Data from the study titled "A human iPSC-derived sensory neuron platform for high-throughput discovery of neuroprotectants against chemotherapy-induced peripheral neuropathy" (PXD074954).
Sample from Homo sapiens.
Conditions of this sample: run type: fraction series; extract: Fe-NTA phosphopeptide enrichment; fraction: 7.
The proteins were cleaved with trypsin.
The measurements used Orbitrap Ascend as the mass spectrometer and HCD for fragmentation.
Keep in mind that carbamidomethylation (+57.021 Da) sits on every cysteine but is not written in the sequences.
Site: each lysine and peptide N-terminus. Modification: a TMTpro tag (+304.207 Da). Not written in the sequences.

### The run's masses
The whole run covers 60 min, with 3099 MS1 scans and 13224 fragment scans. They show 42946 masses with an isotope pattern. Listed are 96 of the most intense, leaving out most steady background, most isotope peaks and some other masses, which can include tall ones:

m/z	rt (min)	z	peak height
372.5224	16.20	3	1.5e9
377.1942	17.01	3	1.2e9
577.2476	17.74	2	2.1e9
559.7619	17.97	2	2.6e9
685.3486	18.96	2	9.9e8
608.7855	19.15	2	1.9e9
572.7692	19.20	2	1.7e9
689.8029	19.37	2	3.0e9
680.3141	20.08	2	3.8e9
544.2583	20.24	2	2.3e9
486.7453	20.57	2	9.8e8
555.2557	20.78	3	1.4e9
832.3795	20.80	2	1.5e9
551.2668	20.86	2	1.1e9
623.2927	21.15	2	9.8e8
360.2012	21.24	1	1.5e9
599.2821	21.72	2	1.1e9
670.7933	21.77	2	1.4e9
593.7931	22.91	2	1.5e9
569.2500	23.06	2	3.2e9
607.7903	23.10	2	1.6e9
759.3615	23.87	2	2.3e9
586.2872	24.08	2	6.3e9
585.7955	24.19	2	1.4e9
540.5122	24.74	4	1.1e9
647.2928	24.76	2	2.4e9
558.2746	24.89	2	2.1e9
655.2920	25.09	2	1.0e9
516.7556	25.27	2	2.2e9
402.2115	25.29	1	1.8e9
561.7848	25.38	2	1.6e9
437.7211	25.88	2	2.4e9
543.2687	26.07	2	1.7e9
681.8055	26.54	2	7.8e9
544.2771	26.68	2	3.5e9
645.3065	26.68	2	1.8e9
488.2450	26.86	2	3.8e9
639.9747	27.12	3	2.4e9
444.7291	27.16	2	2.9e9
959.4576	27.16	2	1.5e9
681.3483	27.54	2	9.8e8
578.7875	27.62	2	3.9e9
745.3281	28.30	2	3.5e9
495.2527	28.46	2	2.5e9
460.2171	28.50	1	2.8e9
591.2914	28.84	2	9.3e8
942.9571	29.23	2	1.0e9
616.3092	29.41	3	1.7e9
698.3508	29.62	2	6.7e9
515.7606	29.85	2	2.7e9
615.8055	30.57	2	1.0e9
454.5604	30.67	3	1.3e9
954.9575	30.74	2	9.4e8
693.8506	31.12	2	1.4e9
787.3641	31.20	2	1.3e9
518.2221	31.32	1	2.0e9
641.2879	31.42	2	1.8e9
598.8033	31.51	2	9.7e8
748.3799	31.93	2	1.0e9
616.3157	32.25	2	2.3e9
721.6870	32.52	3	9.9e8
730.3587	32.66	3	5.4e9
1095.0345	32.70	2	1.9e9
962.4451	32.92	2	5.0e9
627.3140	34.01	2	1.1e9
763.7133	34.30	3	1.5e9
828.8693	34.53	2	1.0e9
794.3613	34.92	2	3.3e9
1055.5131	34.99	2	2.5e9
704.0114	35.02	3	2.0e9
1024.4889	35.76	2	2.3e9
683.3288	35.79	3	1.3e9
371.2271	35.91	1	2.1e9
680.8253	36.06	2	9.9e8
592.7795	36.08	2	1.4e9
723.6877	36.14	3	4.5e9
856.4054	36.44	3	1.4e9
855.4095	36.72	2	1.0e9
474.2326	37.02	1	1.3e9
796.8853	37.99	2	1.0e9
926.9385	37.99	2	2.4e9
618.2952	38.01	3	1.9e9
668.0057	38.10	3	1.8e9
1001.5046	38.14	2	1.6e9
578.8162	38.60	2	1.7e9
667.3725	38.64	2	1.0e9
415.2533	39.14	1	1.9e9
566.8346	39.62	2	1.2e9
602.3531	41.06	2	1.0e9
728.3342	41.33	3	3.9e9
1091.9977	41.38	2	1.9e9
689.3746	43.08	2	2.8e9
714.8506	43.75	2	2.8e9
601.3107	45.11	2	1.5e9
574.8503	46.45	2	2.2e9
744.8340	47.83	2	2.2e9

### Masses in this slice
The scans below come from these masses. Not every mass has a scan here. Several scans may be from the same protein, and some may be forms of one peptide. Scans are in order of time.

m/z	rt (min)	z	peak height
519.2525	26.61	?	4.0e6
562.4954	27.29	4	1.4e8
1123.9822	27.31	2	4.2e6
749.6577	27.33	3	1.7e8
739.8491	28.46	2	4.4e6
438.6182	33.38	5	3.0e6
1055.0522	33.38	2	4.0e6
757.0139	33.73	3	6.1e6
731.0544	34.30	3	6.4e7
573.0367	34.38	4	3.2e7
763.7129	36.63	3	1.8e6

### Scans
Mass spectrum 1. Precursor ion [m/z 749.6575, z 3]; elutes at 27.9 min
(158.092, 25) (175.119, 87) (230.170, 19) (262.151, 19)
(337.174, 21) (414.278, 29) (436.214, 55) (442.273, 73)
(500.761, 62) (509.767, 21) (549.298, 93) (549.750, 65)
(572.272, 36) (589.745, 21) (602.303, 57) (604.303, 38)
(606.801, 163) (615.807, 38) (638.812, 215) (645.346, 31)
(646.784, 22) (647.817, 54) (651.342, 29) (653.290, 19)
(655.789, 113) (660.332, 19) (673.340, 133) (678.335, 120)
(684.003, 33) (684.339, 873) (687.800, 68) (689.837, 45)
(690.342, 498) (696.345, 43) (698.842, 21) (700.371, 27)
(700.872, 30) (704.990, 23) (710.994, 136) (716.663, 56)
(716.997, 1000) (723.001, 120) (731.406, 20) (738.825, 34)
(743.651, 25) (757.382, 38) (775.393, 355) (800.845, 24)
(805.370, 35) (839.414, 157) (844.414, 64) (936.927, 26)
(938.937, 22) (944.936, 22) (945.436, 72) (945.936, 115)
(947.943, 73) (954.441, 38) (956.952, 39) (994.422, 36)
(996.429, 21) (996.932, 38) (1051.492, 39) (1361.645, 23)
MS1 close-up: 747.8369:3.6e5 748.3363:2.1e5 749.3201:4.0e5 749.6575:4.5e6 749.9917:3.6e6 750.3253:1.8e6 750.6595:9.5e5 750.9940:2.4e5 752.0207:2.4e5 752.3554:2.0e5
Call: HCAPS(+79.97)PDRS(+79.97)PELSSSR [very high]
Source protein: RNA-binding protein 15 (RBM15, Q96T37)
Labelled peaks:
(158.092, 25)(y1-NH3) (175.119, 87)(y1) (230.170, 19)(none) (262.151, 19)(y2)
(337.174, 21)(b3++) (414.278, 29)(a1) (436.214, 55)(y4) (442.273, 73)(b1)
(500.761, 62)(y9-H3PO4++) (509.767, 21)(none) (549.298, 93)(y5) (549.750, 65)(y9++)
(572.272, 36)(none) (589.745, 21)(none) (602.303, 57)(b2) (604.303, 38)(b8-H3PO4++)
(606.801, 163)(y11-H3PO4++) (615.807, 38)(none) (638.812, 215)(none) (645.346, 31)(a3)
(646.784, 22)(y11-H2O++) (647.817, 54)(none) (651.342, 29)(none) (653.290, 19)(b8++)
(655.789, 113)(y11++) (660.332, 19)(y6-H2O) (673.340, 133)(b3) (678.335, 120)(y6)
(684.003, 33)(none) (684.339, 873)(none) (687.800, 68)(b9-H3PO4++) (689.837, 45)(none)
(690.342, 498)(none) (696.345, 43)(none) (698.842, 21)(none) (700.371, 27)(none)
(700.872, 30)(none) (704.990, 23)(none) (710.994, 136)(none) (716.663, 56)(none)
(716.997, 1000)(p-H3PO4+++) (723.001, 120)(none) (731.406, 20)(none) (738.825, 34)(y13-H3PO4++)
(743.651, 25)(p-H2O+++) (757.382, 38)(y7-H2O) (775.393, 355)(y7) (800.845, 24)(b11-H3PO4++)
(805.370, 35)(none) (839.414, 157)(b5-H3PO4) (844.414, 64)(y8-H3PO4) (936.927, 26)(none)
(938.937, 22)(none) (944.936, 22)(none) (945.436, 72)(none) (945.936, 115)(none)
(947.943, 73)(none) (954.441, 38)(none) (956.952, 39)(none) (994.422, 36)(none)
(996.429, 21)(none) (996.932, 38)(none) (1051.492, 39)(b7-H3PO4) (1361.645, 23)(none)

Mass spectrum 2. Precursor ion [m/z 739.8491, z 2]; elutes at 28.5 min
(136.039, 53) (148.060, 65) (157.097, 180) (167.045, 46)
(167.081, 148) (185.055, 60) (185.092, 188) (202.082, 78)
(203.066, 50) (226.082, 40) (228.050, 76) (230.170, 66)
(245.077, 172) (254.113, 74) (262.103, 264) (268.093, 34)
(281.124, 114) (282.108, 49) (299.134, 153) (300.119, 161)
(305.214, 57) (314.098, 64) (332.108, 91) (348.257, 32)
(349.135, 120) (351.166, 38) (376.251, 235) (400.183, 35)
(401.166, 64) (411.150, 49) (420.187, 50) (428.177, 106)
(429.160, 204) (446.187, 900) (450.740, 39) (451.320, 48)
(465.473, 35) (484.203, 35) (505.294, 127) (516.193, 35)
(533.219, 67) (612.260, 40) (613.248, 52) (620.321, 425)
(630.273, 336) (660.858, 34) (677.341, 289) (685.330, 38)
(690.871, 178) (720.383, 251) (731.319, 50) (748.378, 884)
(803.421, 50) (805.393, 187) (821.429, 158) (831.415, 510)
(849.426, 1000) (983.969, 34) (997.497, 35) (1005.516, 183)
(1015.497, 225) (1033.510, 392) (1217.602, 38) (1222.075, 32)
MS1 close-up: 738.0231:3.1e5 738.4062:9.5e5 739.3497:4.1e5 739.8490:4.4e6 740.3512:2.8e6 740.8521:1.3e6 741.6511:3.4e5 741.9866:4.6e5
Call: AEDGATPSPSNE [very high]
Source protein: Myristoylated alanine-rich C-kinase substrate (MARCKS, P29966)
Labelled peaks:
(136.039, 53)(none) (148.060, 65)(y1) (157.097, 180)(int PS-CO) (167.045, 46)(none)
(167.081, 148)(int PS-H2O) (185.055, 60)(none) (185.092, 188)(int PS) (202.082, 78)(int SN)
(203.066, 50)(none) (226.082, 40)(none) (228.050, 76)(none) (230.170, 66)(none)
(245.077, 172)(y2-NH3) (254.113, 74)(none) (262.103, 264)(y2) (268.093, 34)(none)
(281.124, 114)(int PSN-H2O) (282.108, 49)(none) (299.134, 153)(int PSN) (300.119, 161)(none)
(305.214, 57)(whole tag) (314.098, 64)(none) (332.108, 91)(y3-NH3) (348.257, 32)(a1)
(349.135, 120)(y3) (351.166, 38)(none) (376.251, 235)(b1) (400.183, 35)(none)
(401.166, 64)(none) (411.150, 49)(none) (420.187, 50)(none) (428.177, 106)(y4-H2O)
(429.160, 204)(y4-NH3) (446.187, 900)(y4) (450.740, 39)(none) (451.320, 48)(none)
(465.473, 35)(none) (484.203, 35)(none) (505.294, 127)(b2) (516.193, 35)(y5-NH3)
(533.219, 67)(y5) (612.260, 40)(y6-H2O) (613.248, 52)(y6-NH3) (620.321, 425)(b3)
(630.273, 336)(y6) (660.858, 34)(none) (677.341, 289)(b4) (685.330, 38)(none)
(690.871, 178)(none) (720.383, 251)(a5) (731.319, 50)(y7) (748.378, 884)(b5)
(803.421, 50)(none) (805.393, 187)(none) (821.429, 158)(a6) (831.415, 510)(b6-H2O)
(849.426, 1000)(b6) (983.969, 34)(none) (997.497, 35)(none) (1005.516, 183)(a8)
(1015.497, 225)(b8-H2O) (1033.510, 392)(b8) (1217.602, 38)(b10) (1222.075, 32)(none)

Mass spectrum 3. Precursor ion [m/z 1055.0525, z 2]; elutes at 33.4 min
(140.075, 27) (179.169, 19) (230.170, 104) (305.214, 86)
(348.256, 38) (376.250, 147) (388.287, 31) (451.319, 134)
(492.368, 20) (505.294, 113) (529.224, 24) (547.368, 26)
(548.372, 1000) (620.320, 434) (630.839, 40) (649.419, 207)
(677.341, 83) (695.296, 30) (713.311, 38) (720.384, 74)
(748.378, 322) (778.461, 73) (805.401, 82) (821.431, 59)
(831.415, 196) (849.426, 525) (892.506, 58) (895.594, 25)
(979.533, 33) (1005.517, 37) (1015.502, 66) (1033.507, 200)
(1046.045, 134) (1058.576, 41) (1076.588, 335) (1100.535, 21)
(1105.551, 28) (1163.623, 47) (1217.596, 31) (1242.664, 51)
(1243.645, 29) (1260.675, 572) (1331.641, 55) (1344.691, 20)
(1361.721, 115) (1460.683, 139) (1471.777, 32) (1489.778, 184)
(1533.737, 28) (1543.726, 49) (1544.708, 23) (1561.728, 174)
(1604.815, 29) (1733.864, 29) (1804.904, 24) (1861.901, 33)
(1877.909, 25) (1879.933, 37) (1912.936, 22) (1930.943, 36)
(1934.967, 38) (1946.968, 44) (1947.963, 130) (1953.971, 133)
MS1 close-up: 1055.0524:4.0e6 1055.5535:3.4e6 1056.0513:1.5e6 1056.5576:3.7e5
Relative to scan 2, the neutral mass is about 630.41 Da heavier. Recurring here: scan 2's b1, b2, b3, b4, b5, b6, b8 and b10. Moved by the same mass: that scan's y1 to 778.461 (y4 here), y2 to 892.506 (y5 here), y3 to 979.533 (y6 here), y4 to 1076.588 (y7 here), y5 to 1163.623 (y8 here).
Call: AEDGATPSPSNETPK [very high]
Source protein: Myristoylated alanine-rich C-kinase substrate (MARCKS, P29966)
Labelled peaks:
(140.075, 27)(none) (179.169, 19)(none) (230.170, 104)(none) (305.214, 86)(whole tag)
(348.256, 38)(a1) (376.250, 147)(b1) (388.287, 31)(none) (451.319, 134)(y1)
(492.368, 20)(none) (505.294, 113)(b2) (529.224, 24)(int PSNET) (547.368, 26)(none)
(548.372, 1000)(y2) (620.320, 434)(b3) (630.839, 40)(y9++) (649.419, 207)(y3)
(677.341, 83)(b4) (695.296, 30)(none) (713.311, 38)(none) (720.384, 74)(a5)
(748.378, 322)(b5) (778.461, 73)(y4) (805.401, 82)(none) (821.431, 59)(a6)
(831.415, 196)(b6-H2O) (849.426, 525)(b6) (892.506, 58)(y5) (895.594, 25)(none)
(979.533, 33)(y6) (1005.517, 37)(a8) (1015.502, 66)(b8-H2O) (1033.507, 200)(b8)
(1046.045, 134)(p-H2O++) (1058.576, 41)(y7-H2O) (1076.588, 335)(y7) (1100.535, 21)(none)
(1105.551, 28)(none) (1163.623, 47)(y8) (1217.596, 31)(b10) (1242.664, 51)(y9-H2O)
(1243.645, 29)(y9-NH3) (1260.675, 572)(y9) (1331.641, 55)(b11) (1344.691, 20)(y10-NH3)
(1361.721, 115)(y10) (1460.683, 139)(b12) (1471.777, 32)(y12-H2O) (1489.778, 184)(y12)
(1533.737, 28)(a13) (1543.726, 49)(b13-H2O) (1544.708, 23)(b13-NH3) (1561.728, 174)(b13)
(1604.815, 29)(y13) (1733.864, 29)(none) (1804.904, 24)(none) (1861.901, 33)(none)
(1877.909, 25)(none) (1879.933, 37)(none) (1912.936, 22)(none) (1930.943, 36)(none)
(1934.967, 38)(none) (1946.968, 44)(none) (1947.963, 130)(none) (1953.971, 133)(none)

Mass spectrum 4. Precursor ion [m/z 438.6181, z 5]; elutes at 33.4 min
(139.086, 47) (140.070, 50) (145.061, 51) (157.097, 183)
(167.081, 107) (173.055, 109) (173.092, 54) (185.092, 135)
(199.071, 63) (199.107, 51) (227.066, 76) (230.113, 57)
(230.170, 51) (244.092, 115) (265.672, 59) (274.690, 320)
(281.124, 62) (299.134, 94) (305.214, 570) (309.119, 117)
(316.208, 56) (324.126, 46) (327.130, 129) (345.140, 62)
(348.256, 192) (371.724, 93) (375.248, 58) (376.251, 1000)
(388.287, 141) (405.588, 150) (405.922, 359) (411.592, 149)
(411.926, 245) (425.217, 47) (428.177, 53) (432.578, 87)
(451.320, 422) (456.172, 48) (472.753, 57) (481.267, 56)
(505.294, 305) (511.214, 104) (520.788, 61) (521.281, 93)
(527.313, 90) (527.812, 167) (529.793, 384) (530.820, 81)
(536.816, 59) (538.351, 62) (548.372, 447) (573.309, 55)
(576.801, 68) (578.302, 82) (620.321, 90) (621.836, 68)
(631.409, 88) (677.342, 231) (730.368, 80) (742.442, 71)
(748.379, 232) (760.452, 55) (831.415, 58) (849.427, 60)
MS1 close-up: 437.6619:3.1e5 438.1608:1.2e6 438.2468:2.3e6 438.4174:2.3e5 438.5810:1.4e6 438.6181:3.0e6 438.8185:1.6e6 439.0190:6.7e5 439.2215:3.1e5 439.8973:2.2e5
Against scan 3, this peptide measures about 79.96 Da heavier. Shared peaks include that scan's b1, b2, b3, b4, b5, b6, y1 and y2.
Call: AEDGATPSPSNET(+79.97)PK [high]
Source protein: Myristoylated alanine-rich C-kinase substrate (MARCKS, P29966)
Labelled peaks:
(139.086, 47)(none) (140.070, 50)(none) (145.061, 51)(int DG-CO) (157.097, 183)(int PS-CO)
(167.081, 107)(int PS-H2O) (173.055, 109)(int DG) (173.092, 54)(int AT) (185.092, 135)(int PS)
(199.071, 63)(none) (199.107, 51)(int TP) (227.066, 76)(none) (230.113, 57)(int GAT)
(230.170, 51)(none) (244.092, 115)(int NE) (265.672, 59)(none) (274.690, 320)(y2++)
(281.124, 62)(int PSN-H2O) (299.134, 94)(int PSN) (305.214, 570)(whole tag) (309.119, 117)(none)
(316.208, 56)(y3-H3PO4++) (324.126, 46)(none) (327.130, 129)(none) (345.140, 62)(int DGAT)
(348.256, 192)(a1) (371.724, 93)(none) (375.248, 58)(none) (376.251, 1000)(b1)
(388.287, 141)(none) (405.588, 150)(none) (405.922, 359)(none) (411.592, 149)(none)
(411.926, 245)(none) (425.217, 47)(none) (428.177, 53)(int PSNE) (432.578, 87)(none)
(451.320, 422)(y1) (456.172, 48)(none) (472.753, 57)(none) (481.267, 56)(y6-H3PO4++)
(505.294, 305)(b2) (511.214, 104)(none) (520.788, 61)(none) (521.281, 93)(none)
(527.313, 90)(none) (527.812, 167)(none) (529.793, 384)(y7-H3PO4++) (530.820, 81)(none)
(536.816, 59)(none) (538.351, 62)(none) (548.372, 447)(y2) (573.309, 55)(y8-H3PO4++)
(576.801, 68)(none) (578.302, 82)(none) (620.321, 90)(b3) (621.836, 68)(y9-H3PO4++)
(631.409, 88)(y3-H3PO4) (677.342, 231)(b4) (730.368, 80)(b5-H2O) (742.442, 71)(none)
(748.379, 232)(b5) (760.452, 55)(y4-H3PO4) (831.415, 58)(b6-H2O) (849.427, 60)(b6)

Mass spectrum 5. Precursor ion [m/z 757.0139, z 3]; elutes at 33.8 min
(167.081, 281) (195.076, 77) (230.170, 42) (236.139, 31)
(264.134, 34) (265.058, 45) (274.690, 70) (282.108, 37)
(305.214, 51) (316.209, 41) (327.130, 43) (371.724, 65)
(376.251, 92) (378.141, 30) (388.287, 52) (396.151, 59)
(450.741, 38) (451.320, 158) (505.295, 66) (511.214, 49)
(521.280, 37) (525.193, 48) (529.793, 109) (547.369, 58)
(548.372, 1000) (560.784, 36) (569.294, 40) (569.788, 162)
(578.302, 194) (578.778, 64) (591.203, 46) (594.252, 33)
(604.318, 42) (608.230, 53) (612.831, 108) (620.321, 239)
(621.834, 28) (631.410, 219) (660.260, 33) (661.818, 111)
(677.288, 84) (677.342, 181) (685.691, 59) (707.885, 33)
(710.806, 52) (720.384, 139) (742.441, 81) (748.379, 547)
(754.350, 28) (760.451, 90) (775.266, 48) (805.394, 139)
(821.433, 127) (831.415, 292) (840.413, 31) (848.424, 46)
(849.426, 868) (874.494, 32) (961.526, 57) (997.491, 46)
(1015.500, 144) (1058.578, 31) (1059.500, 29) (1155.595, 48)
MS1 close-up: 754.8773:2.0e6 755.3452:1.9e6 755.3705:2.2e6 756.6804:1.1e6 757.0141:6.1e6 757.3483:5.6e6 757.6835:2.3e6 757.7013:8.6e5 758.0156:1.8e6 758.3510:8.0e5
Against scan 4, the neutral mass is about 79.97 Da heavier. Shared peaks include that scan's b2, b3, b4, b5, b6, y1, y2 and y2++.
Call: AEDGATPS(+79.97)PSNET(+79.97)PK [very high]
Source protein: Myristoylated alanine-rich C-kinase substrate (MARCKS, P29966)
Labelled peaks:
(167.081, 281)(none) (195.076, 77)(none) (230.170, 42)(none) (236.139, 31)(none)
(264.134, 34)(none) (265.058, 45)(int PS(+79.97)) (274.690, 70)(y2++) (282.108, 37)(none)
(305.214, 51)(whole tag) (316.209, 41)(y3-H3PO4++) (327.130, 43)(none) (371.724, 65)(none)
(376.251, 92)(b1) (378.141, 30)(none) (388.287, 52)(none) (396.151, 59)(none)
(450.741, 38)(none) (451.320, 158)(y1) (505.295, 66)(b2) (511.214, 49)(none)
(521.280, 37)(none) (525.193, 48)(none) (529.793, 109)(y7-H3PO4++) (547.369, 58)(none)
(548.372, 1000)(y2) (560.784, 36)(none) (569.294, 40)(none) (569.788, 162)(none)
(578.302, 194)(none) (578.778, 64)(y7++) (591.203, 46)(none) (594.252, 33)(none)
(604.318, 42)(none) (608.230, 53)(none) (612.831, 108)(none) (620.321, 239)(b3)
(621.834, 28)(none) (631.410, 219)(y3-H3PO4) (660.260, 33)(none) (661.818, 111)(y9-H3PO4++)
(677.288, 84)(none) (677.342, 181)(b4) (685.691, 59)(none) (707.885, 33)(none)
(710.806, 52)(y9++) (720.384, 139)(a5) (742.441, 81)(none) (748.379, 547)(b5)
(754.350, 28)(none) (760.451, 90)(y4-H3PO4) (775.266, 48)(none) (805.394, 139)(none)
(821.433, 127)(a6) (831.415, 292)(b6-H2O) (840.413, 31)(y4-H2O) (848.424, 46)(none)
(849.426, 868)(b6) (874.494, 32)(y5-H3PO4) (961.526, 57)(y6-H3PO4) (997.491, 46)(none)
(1015.500, 144)(b8-H3PO4) (1058.578, 31)(y7-H3PO4) (1059.500, 29)(y6) (1155.595, 48)(none)

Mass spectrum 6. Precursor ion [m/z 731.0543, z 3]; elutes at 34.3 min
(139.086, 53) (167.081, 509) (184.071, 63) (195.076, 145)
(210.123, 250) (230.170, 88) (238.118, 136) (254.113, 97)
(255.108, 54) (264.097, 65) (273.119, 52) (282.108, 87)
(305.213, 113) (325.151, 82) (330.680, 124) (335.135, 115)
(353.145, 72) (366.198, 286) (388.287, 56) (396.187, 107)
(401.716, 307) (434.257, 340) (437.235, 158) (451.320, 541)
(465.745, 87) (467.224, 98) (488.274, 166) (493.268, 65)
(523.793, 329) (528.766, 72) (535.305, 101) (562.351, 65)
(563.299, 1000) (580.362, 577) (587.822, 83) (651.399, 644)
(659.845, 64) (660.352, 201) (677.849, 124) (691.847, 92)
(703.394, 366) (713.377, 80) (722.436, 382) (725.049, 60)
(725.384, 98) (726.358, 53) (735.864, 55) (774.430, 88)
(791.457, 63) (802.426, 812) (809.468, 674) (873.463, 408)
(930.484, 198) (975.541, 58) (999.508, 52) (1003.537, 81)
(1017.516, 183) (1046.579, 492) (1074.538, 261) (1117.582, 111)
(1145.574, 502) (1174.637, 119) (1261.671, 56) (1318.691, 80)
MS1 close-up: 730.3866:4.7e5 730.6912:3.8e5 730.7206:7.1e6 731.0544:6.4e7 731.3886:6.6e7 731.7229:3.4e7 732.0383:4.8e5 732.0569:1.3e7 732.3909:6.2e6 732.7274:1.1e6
Call: EEPAAAGSGAAS(-18.01)PSAAEK [moderate] or EEPAAAGSGAASPS(-18.01)AAEK [very low]
Source protein: Myristoylated alanine-rich C-kinase substrate (MARCKS, P29966)
Labelled peaks, taking the likeliest candidate:
(139.086, 53)(int S(-18.01)P-CO) (167.081, 509)(int S(-18.01)P) (184.071, 63)(none) (195.076, 145)(none)
(210.123, 250)(none) (230.170, 88)(none) (238.118, 136)(int AS(-18.01)P) (254.113, 97)(int S(-18.01)PS)
(255.108, 54)(none) (264.097, 65)(none) (273.119, 52)(int AGSG) (282.108, 87)(none)
(305.213, 113)(whole tag) (325.151, 82)(int AS(-18.01)PS) (330.680, 124)(none) (335.135, 115)(none)
(353.145, 72)(none) (366.198, 286)(none) (388.287, 56)(none) (396.187, 107)(none)
(401.716, 307)(none) (434.257, 340)(b1) (437.235, 158)(none) (451.320, 541)(y1)
(465.745, 87)(none) (467.224, 98)(none) (488.274, 166)(y7++) (493.268, 65)(none)
(523.793, 329)(y8++) (528.766, 72)(none) (535.305, 101)(a2) (562.351, 65)(y2-H2O)
(563.299, 1000)(b2) (580.362, 577)(y2) (587.822, 83)(y10++) (651.399, 644)(y3)
(659.845, 64)(y12++) (660.352, 201)(b3) (677.849, 124)(none) (691.847, 92)(none)
(703.394, 366)(none) (713.377, 80)(b4-H2O) (722.436, 382)(y4) (725.049, 60)(p-H2O+++)
(725.384, 98)(p-NH3+++) (726.358, 53)(none) (735.864, 55)(none) (774.430, 88)(a5)
(791.457, 63)(y5-H2O) (802.426, 812)(b5) (809.468, 674)(y5) (873.463, 408)(b6)
(930.484, 198)(b7) (975.541, 58)(y7) (999.508, 52)(b8-H2O) (1003.537, 81)(none)
(1017.516, 183)(b8) (1046.579, 492)(y8) (1074.538, 261)(b9) (1117.582, 111)(a10)
(1145.574, 502)(b10) (1174.637, 119)(y10) (1261.671, 56)(y11) (1318.691, 80)(y12)

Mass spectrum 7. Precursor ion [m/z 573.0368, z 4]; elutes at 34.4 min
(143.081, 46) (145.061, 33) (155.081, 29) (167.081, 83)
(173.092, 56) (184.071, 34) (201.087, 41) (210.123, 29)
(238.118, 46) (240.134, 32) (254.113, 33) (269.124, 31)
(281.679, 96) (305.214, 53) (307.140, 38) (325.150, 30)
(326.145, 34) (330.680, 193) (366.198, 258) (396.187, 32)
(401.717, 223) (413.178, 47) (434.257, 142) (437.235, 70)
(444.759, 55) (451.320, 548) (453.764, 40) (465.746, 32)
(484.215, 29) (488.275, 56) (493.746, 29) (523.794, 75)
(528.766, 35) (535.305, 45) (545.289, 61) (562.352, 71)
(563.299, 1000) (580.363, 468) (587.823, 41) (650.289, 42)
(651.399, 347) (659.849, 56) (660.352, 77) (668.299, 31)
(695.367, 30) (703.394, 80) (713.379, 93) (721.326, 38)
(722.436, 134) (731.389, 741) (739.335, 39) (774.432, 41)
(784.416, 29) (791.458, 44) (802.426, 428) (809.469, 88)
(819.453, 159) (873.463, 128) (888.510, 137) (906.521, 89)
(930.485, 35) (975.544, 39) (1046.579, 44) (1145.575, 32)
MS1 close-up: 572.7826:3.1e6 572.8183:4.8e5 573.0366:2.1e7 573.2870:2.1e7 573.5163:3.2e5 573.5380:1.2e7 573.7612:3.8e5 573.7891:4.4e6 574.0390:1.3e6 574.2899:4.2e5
Call: EEPAAAGSGAAS(+79.97)PSAAEK [high]
Source protein: Myristoylated alanine-rich C-kinase substrate (MARCKS, P29966)
Labelled peaks:
(143.081, 46)(int AA) (145.061, 33)(int GS) (155.081, 29)(none) (167.081, 83)(none)
(173.092, 56)(int AE-CO) (184.071, 34)(none) (201.087, 41)(int AE) (210.123, 29)(none)
(238.118, 46)(none) (240.134, 32)(int PAA) (254.113, 33)(none) (269.124, 31)(none)
(281.679, 96)(y2-H2O++) (305.214, 53)(whole tag) (307.140, 38)(none) (325.150, 30)(none)
(326.145, 34)(none) (330.680, 193)(none) (366.198, 258)(none) (396.187, 32)(none)
(401.717, 223)(none) (413.178, 47)(none) (434.257, 142)(b1) (437.235, 70)(none)
(444.759, 55)(y6-H2O++) (451.320, 548)(y1) (453.764, 40)(y6++) (465.746, 32)(none)
(484.215, 29)(none) (488.275, 56)(y7-H3PO4++) (493.746, 29)(none) (523.794, 75)(y8-H3PO4++)
(528.766, 35)(none) (535.305, 45)(a2) (545.289, 61)(b2-H2O) (562.352, 71)(y2-H2O)
(563.299, 1000)(b2) (580.363, 468)(y2) (587.823, 41)(y10-H3PO4++) (650.289, 42)(none)
(651.399, 347)(y3) (659.849, 56)(y12-H3PO4++) (660.352, 77)(b3) (668.299, 31)(none)
(695.367, 30)(y13-H3PO4++) (703.394, 80)(a4) (713.379, 93)(b4-H2O) (721.326, 38)(none)
(722.436, 134)(y4) (731.389, 741)(b4) (739.335, 39)(none) (774.432, 41)(a5)
(784.416, 29)(b5-H2O) (791.458, 44)(y5-H2O) (802.426, 428)(b5) (809.469, 88)(y5)
(819.453, 159)(none) (873.463, 128)(b6) (888.510, 137)(y6-H2O) (906.521, 89)(y6)
(930.485, 35)(b7) (975.544, 39)(y7-H3PO4) (1046.579, 44)(y8-H3PO4) (1145.575, 32)(b10)

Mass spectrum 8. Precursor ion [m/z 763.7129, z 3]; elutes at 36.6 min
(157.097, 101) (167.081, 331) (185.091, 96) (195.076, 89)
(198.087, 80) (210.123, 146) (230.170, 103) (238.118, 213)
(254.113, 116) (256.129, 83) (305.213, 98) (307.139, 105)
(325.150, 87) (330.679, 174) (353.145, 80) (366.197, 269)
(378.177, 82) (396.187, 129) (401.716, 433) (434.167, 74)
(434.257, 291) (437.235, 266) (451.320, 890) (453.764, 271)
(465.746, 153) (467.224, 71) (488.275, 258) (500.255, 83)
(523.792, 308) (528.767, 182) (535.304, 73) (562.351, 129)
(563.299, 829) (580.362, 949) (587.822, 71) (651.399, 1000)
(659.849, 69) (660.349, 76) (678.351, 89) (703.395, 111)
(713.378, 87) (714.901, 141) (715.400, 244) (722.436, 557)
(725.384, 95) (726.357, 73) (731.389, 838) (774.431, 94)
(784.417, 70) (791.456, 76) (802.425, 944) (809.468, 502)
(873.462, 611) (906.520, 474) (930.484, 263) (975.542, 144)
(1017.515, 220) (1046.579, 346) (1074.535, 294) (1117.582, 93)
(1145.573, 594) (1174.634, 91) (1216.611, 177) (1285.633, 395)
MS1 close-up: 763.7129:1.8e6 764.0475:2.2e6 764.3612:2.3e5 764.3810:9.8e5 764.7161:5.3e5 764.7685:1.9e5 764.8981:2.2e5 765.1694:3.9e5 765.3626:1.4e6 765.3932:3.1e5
Same neutral mass as scan 7, in a different charge state, but 2 min later. The peaks in common include scan 7's b10, y1, y2, y3, y4, y5, y6 and y6++.
Call: EEPAAAGSGAAS(+79.97)PSAAEK [very high]
Source protein: Myristoylated alanine-rich C-kinase substrate (MARCKS, P29966)
Labelled peaks:
(157.097, 101)(int PS-CO) (167.081, 331)(int PS-H2O) (185.091, 96)(int PS) (195.076, 89)(none)
(198.087, 80)(none) (210.123, 146)(none) (230.170, 103)(none) (238.118, 213)(int PSA-H2O)
(254.113, 116)(none) (256.129, 83)(int PSA) (305.213, 98)(whole tag) (307.139, 105)(none)
(325.150, 87)(none) (330.679, 174)(none) (353.145, 80)(none) (366.197, 269)(none)
(378.177, 82)(none) (396.187, 129)(none) (401.716, 433)(none) (434.167, 74)(none)
(434.257, 291)(b1) (437.235, 266)(none) (451.320, 890)(y1) (453.764, 271)(y6++)
(465.746, 153)(none) (467.224, 71)(none) (488.275, 258)(y7-H3PO4++) (500.255, 83)(none)
(523.792, 308)(y8-H3PO4++) (528.767, 182)(none) (535.304, 73)(a2) (562.351, 129)(y2-H2O)
(563.299, 829)(b2) (580.362, 949)(y2) (587.822, 71)(y10-H3PO4++) (651.399, 1000)(y3)
(659.849, 69)(y12-H3PO4++) (660.349, 76)(b3) (678.351, 89)(none) (703.395, 111)(a4)
(713.378, 87)(b4-H2O) (714.901, 141)(none) (715.400, 244)(none) (722.436, 557)(y4)
(725.384, 95)(none) (726.357, 73)(none) (731.389, 838)(b4) (774.431, 94)(a5)
(784.417, 70)(b5-H2O) (791.456, 76)(y5-H2O) (802.425, 944)(b5) (809.468, 502)(y5)
(873.462, 611)(b6) (906.520, 474)(y6) (930.484, 263)(b7) (975.542, 144)(y7-H3PO4)
(1017.515, 220)(b8) (1046.579, 346)(y8-H3PO4) (1074.535, 294)(b9) (1117.582, 93)(a10)
(1145.573, 594)(b10) (1174.634, 91)(y10-H3PO4) (1216.611, 177)(b11) (1285.633, 395)(b12-H3PO4)

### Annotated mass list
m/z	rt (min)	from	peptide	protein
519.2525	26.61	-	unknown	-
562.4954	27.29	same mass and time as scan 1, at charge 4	HCAPS(+79.97)PDRS(+79.97)PELSSSR	RBM15
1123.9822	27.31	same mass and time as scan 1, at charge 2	HCAPS(+79.97)PDRS(+79.97)PELSSSR	RBM15
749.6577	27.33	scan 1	HCAPS(+79.97)PDRS(+79.97)PELSSSR	RBM15
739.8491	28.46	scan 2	AEDGATPSPSNE	MARCKS
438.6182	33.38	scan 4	AEDGATPSPSNET(+79.97)PK	MARCKS
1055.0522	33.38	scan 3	AEDGATPSPSNETPK	MARCKS
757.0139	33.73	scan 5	AEDGATPS(+79.97)PSNET(+79.97)PK	MARCKS
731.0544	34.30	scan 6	EEPAAAGSGAAS(-18.01)PSAAEK (site uncertain)	MARCKS
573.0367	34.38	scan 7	EEPAAAGSGAAS(+79.97)PSAAEK	MARCKS
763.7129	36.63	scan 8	EEPAAAGSGAAS(+79.97)PSAAEK	MARCKS

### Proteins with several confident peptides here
- Scans 2, 3, 4, 5, 6, 7 and 8: 3 peptides of Myristoylated alanine-rich C-kinase substrate (MARCKS, P29966). These scans cover residues 70-87 and 138-152 of its 332 residues.